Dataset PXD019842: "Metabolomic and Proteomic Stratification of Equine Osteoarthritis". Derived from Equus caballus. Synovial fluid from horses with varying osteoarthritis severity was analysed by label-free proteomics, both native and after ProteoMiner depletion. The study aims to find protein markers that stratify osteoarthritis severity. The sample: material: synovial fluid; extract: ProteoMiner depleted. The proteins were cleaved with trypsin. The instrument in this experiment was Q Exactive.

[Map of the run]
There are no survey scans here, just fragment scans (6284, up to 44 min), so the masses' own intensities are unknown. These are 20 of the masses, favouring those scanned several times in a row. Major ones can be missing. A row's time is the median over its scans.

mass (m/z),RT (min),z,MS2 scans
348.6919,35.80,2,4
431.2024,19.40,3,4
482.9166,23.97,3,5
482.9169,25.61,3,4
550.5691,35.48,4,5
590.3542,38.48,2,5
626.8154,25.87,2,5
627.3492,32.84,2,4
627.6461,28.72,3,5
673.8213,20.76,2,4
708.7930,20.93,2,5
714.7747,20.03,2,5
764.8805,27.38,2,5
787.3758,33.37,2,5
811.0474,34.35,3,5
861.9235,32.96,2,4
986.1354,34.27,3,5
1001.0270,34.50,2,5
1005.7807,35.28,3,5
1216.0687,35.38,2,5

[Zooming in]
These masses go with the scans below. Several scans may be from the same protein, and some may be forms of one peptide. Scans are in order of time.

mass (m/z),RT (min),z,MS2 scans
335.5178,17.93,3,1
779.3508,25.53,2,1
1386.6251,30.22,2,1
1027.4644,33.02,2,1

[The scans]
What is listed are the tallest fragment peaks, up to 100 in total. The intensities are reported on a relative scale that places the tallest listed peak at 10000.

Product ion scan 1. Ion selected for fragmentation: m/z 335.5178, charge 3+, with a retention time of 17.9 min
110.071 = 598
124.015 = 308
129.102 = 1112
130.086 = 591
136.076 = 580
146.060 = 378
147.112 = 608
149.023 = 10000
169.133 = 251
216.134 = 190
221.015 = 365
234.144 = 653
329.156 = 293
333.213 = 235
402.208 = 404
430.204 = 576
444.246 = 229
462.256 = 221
Assignments:
129.102	y1-18
130.086	y1-17
147.112	y1
216.134	y2-18
234.144	y2
329.156	b3
333.213	y3
402.208	a4
430.204	b4
444.246	y4-18
462.256	y4
Proposed peptides:
- GRDTIEVSK - firm

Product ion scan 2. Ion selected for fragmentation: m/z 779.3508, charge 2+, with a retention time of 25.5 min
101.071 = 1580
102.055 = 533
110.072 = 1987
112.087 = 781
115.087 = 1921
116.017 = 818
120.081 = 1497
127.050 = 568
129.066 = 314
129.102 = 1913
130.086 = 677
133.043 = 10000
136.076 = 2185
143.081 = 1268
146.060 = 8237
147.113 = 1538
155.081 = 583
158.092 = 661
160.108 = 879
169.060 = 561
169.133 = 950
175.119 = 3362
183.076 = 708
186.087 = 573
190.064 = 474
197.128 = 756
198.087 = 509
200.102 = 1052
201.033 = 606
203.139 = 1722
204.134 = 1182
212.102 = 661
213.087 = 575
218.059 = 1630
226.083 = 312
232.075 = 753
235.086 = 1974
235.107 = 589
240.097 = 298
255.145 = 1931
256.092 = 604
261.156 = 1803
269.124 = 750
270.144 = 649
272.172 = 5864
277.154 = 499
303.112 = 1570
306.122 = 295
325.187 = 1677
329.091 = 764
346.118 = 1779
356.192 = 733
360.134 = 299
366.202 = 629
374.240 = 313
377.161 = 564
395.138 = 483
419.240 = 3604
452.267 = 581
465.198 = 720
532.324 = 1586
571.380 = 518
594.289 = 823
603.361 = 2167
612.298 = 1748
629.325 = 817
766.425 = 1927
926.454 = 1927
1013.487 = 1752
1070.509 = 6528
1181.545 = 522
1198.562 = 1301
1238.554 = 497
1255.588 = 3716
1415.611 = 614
Assignments:
101.071	Imm-Q
112.087	Imm-R-17
115.087	a2
120.081	Imm-F
133.043	Imm-C(cam)
136.076	Imm-Y
143.081	b2
158.092	y1-17
175.119	y1
186.087	GQ internal
190.064	C[Carbamidomethyl]G-28 internal
218.059	C[Carbamidomethyl]G internal
232.075	AC[Carbamidomethyl] internal
235.107	YA internal
255.145	y2-17
272.172	y2
303.112	b3
346.118	C[Carbamidomethyl]GQ internal
360.134	b4
395.138	C[Carbamidomethyl]YA internal
419.240	y3
532.324	y4
603.361	y5
766.425	y6
926.454	y7
1013.487	y8
1070.509	y9
1181.545	y10-17
1198.562	y10
1238.554	y11-17
1255.588	y11
1415.611	y12
Proposed peptides:
- AAC[Carbamidomethyl]GQGSC[Carbamidomethyl]YALFPR - firm

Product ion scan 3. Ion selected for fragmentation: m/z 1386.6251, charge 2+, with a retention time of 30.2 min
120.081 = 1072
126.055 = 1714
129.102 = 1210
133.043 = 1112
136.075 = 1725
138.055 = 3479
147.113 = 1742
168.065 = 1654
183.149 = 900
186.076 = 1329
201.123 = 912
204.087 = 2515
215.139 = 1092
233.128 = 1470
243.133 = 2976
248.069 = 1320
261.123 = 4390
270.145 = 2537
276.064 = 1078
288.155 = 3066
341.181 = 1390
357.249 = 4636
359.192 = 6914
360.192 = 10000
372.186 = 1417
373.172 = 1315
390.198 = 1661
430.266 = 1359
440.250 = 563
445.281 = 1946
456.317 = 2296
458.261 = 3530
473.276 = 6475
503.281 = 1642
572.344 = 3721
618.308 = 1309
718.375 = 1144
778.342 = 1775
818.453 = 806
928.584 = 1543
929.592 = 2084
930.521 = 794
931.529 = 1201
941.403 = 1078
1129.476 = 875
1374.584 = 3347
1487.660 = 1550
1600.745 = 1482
Assignments:
120.081	Imm-F
129.102	y1-18
133.043	Imm-C(cam)
136.075	Imm-Y
147.113	y1
215.139	a2
243.133	b2
359.192	IGST internal
372.186	b3-18
373.172	y3-17
390.198	b3
503.281	y4
618.308	y5
778.342	y6
941.403	y7
1129.476	y9
1374.584	y12
1487.660	y13
1600.745	y14
Proposed peptides:
- IEFSC[Carbamidomethyl]SDGYILIGSTTSYC[Carbamidomethyl]DIQDK - good

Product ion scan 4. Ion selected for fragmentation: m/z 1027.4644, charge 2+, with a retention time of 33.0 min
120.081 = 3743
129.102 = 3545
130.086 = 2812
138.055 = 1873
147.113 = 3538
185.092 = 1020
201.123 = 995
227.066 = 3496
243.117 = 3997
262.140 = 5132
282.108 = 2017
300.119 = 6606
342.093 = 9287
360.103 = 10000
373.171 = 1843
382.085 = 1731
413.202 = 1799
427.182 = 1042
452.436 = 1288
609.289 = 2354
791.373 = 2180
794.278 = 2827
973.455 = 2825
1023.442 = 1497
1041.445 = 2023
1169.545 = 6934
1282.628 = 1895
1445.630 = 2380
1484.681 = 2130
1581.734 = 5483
Assignments:
120.081	Imm-F
129.102	y1-18
130.086	y1-17
147.113	y1
185.092	PS internal
227.066	b2-18
262.140	y2
282.108	PSD-18 internal
300.119	PSD internal
342.093	b3-18
360.103	b3
373.171	y3-18
413.202	DLPS internal
609.289	y5
791.373	y15^2+
1169.545	y11
1282.628	y12
1445.630	b14
1484.681	y14
1581.734	y15
Proposed peptides:
- EDDLPSDLPALAADFAEDK, carrying a sodium ion in place of a proton (+21.982 Da) at an undetermined site - tentative

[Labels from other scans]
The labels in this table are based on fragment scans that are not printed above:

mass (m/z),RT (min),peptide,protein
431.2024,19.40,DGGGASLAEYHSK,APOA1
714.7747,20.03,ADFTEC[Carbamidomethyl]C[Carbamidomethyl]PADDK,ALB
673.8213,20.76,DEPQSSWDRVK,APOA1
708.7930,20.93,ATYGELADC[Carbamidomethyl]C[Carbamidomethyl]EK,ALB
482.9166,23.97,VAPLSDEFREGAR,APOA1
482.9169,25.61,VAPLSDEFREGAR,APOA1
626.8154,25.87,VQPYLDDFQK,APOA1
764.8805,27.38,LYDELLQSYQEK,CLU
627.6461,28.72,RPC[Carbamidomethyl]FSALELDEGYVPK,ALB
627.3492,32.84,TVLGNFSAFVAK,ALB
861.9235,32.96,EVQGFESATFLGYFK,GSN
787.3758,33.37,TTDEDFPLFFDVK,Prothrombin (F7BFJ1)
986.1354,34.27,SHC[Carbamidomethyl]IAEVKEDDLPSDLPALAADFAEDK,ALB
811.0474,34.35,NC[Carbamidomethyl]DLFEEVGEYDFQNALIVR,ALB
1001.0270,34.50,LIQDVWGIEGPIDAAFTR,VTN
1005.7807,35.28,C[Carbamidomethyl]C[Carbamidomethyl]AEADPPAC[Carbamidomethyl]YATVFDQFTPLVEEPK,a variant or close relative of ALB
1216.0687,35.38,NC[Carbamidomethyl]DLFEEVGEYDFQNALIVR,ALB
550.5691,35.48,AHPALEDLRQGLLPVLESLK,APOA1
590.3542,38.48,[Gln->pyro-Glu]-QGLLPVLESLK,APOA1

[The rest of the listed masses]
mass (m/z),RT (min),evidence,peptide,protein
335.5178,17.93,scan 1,GRDTIEVSK,LRP1
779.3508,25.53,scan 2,AAC[Carbamidomethyl]GQGSC[Carbamidomethyl]YALFPR,CD248
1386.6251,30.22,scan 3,IEFSC[Carbamidomethyl]SDGYILIGSTTSYC[Carbamidomethyl]DIQDK,C4BPA
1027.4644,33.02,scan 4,"EDDLPSDLPALAADFAEDK and a sodium ion in place of a proton (+21.982 Da), position not fixed by the fragments (only a guess)","ALB, if the peptide is right"
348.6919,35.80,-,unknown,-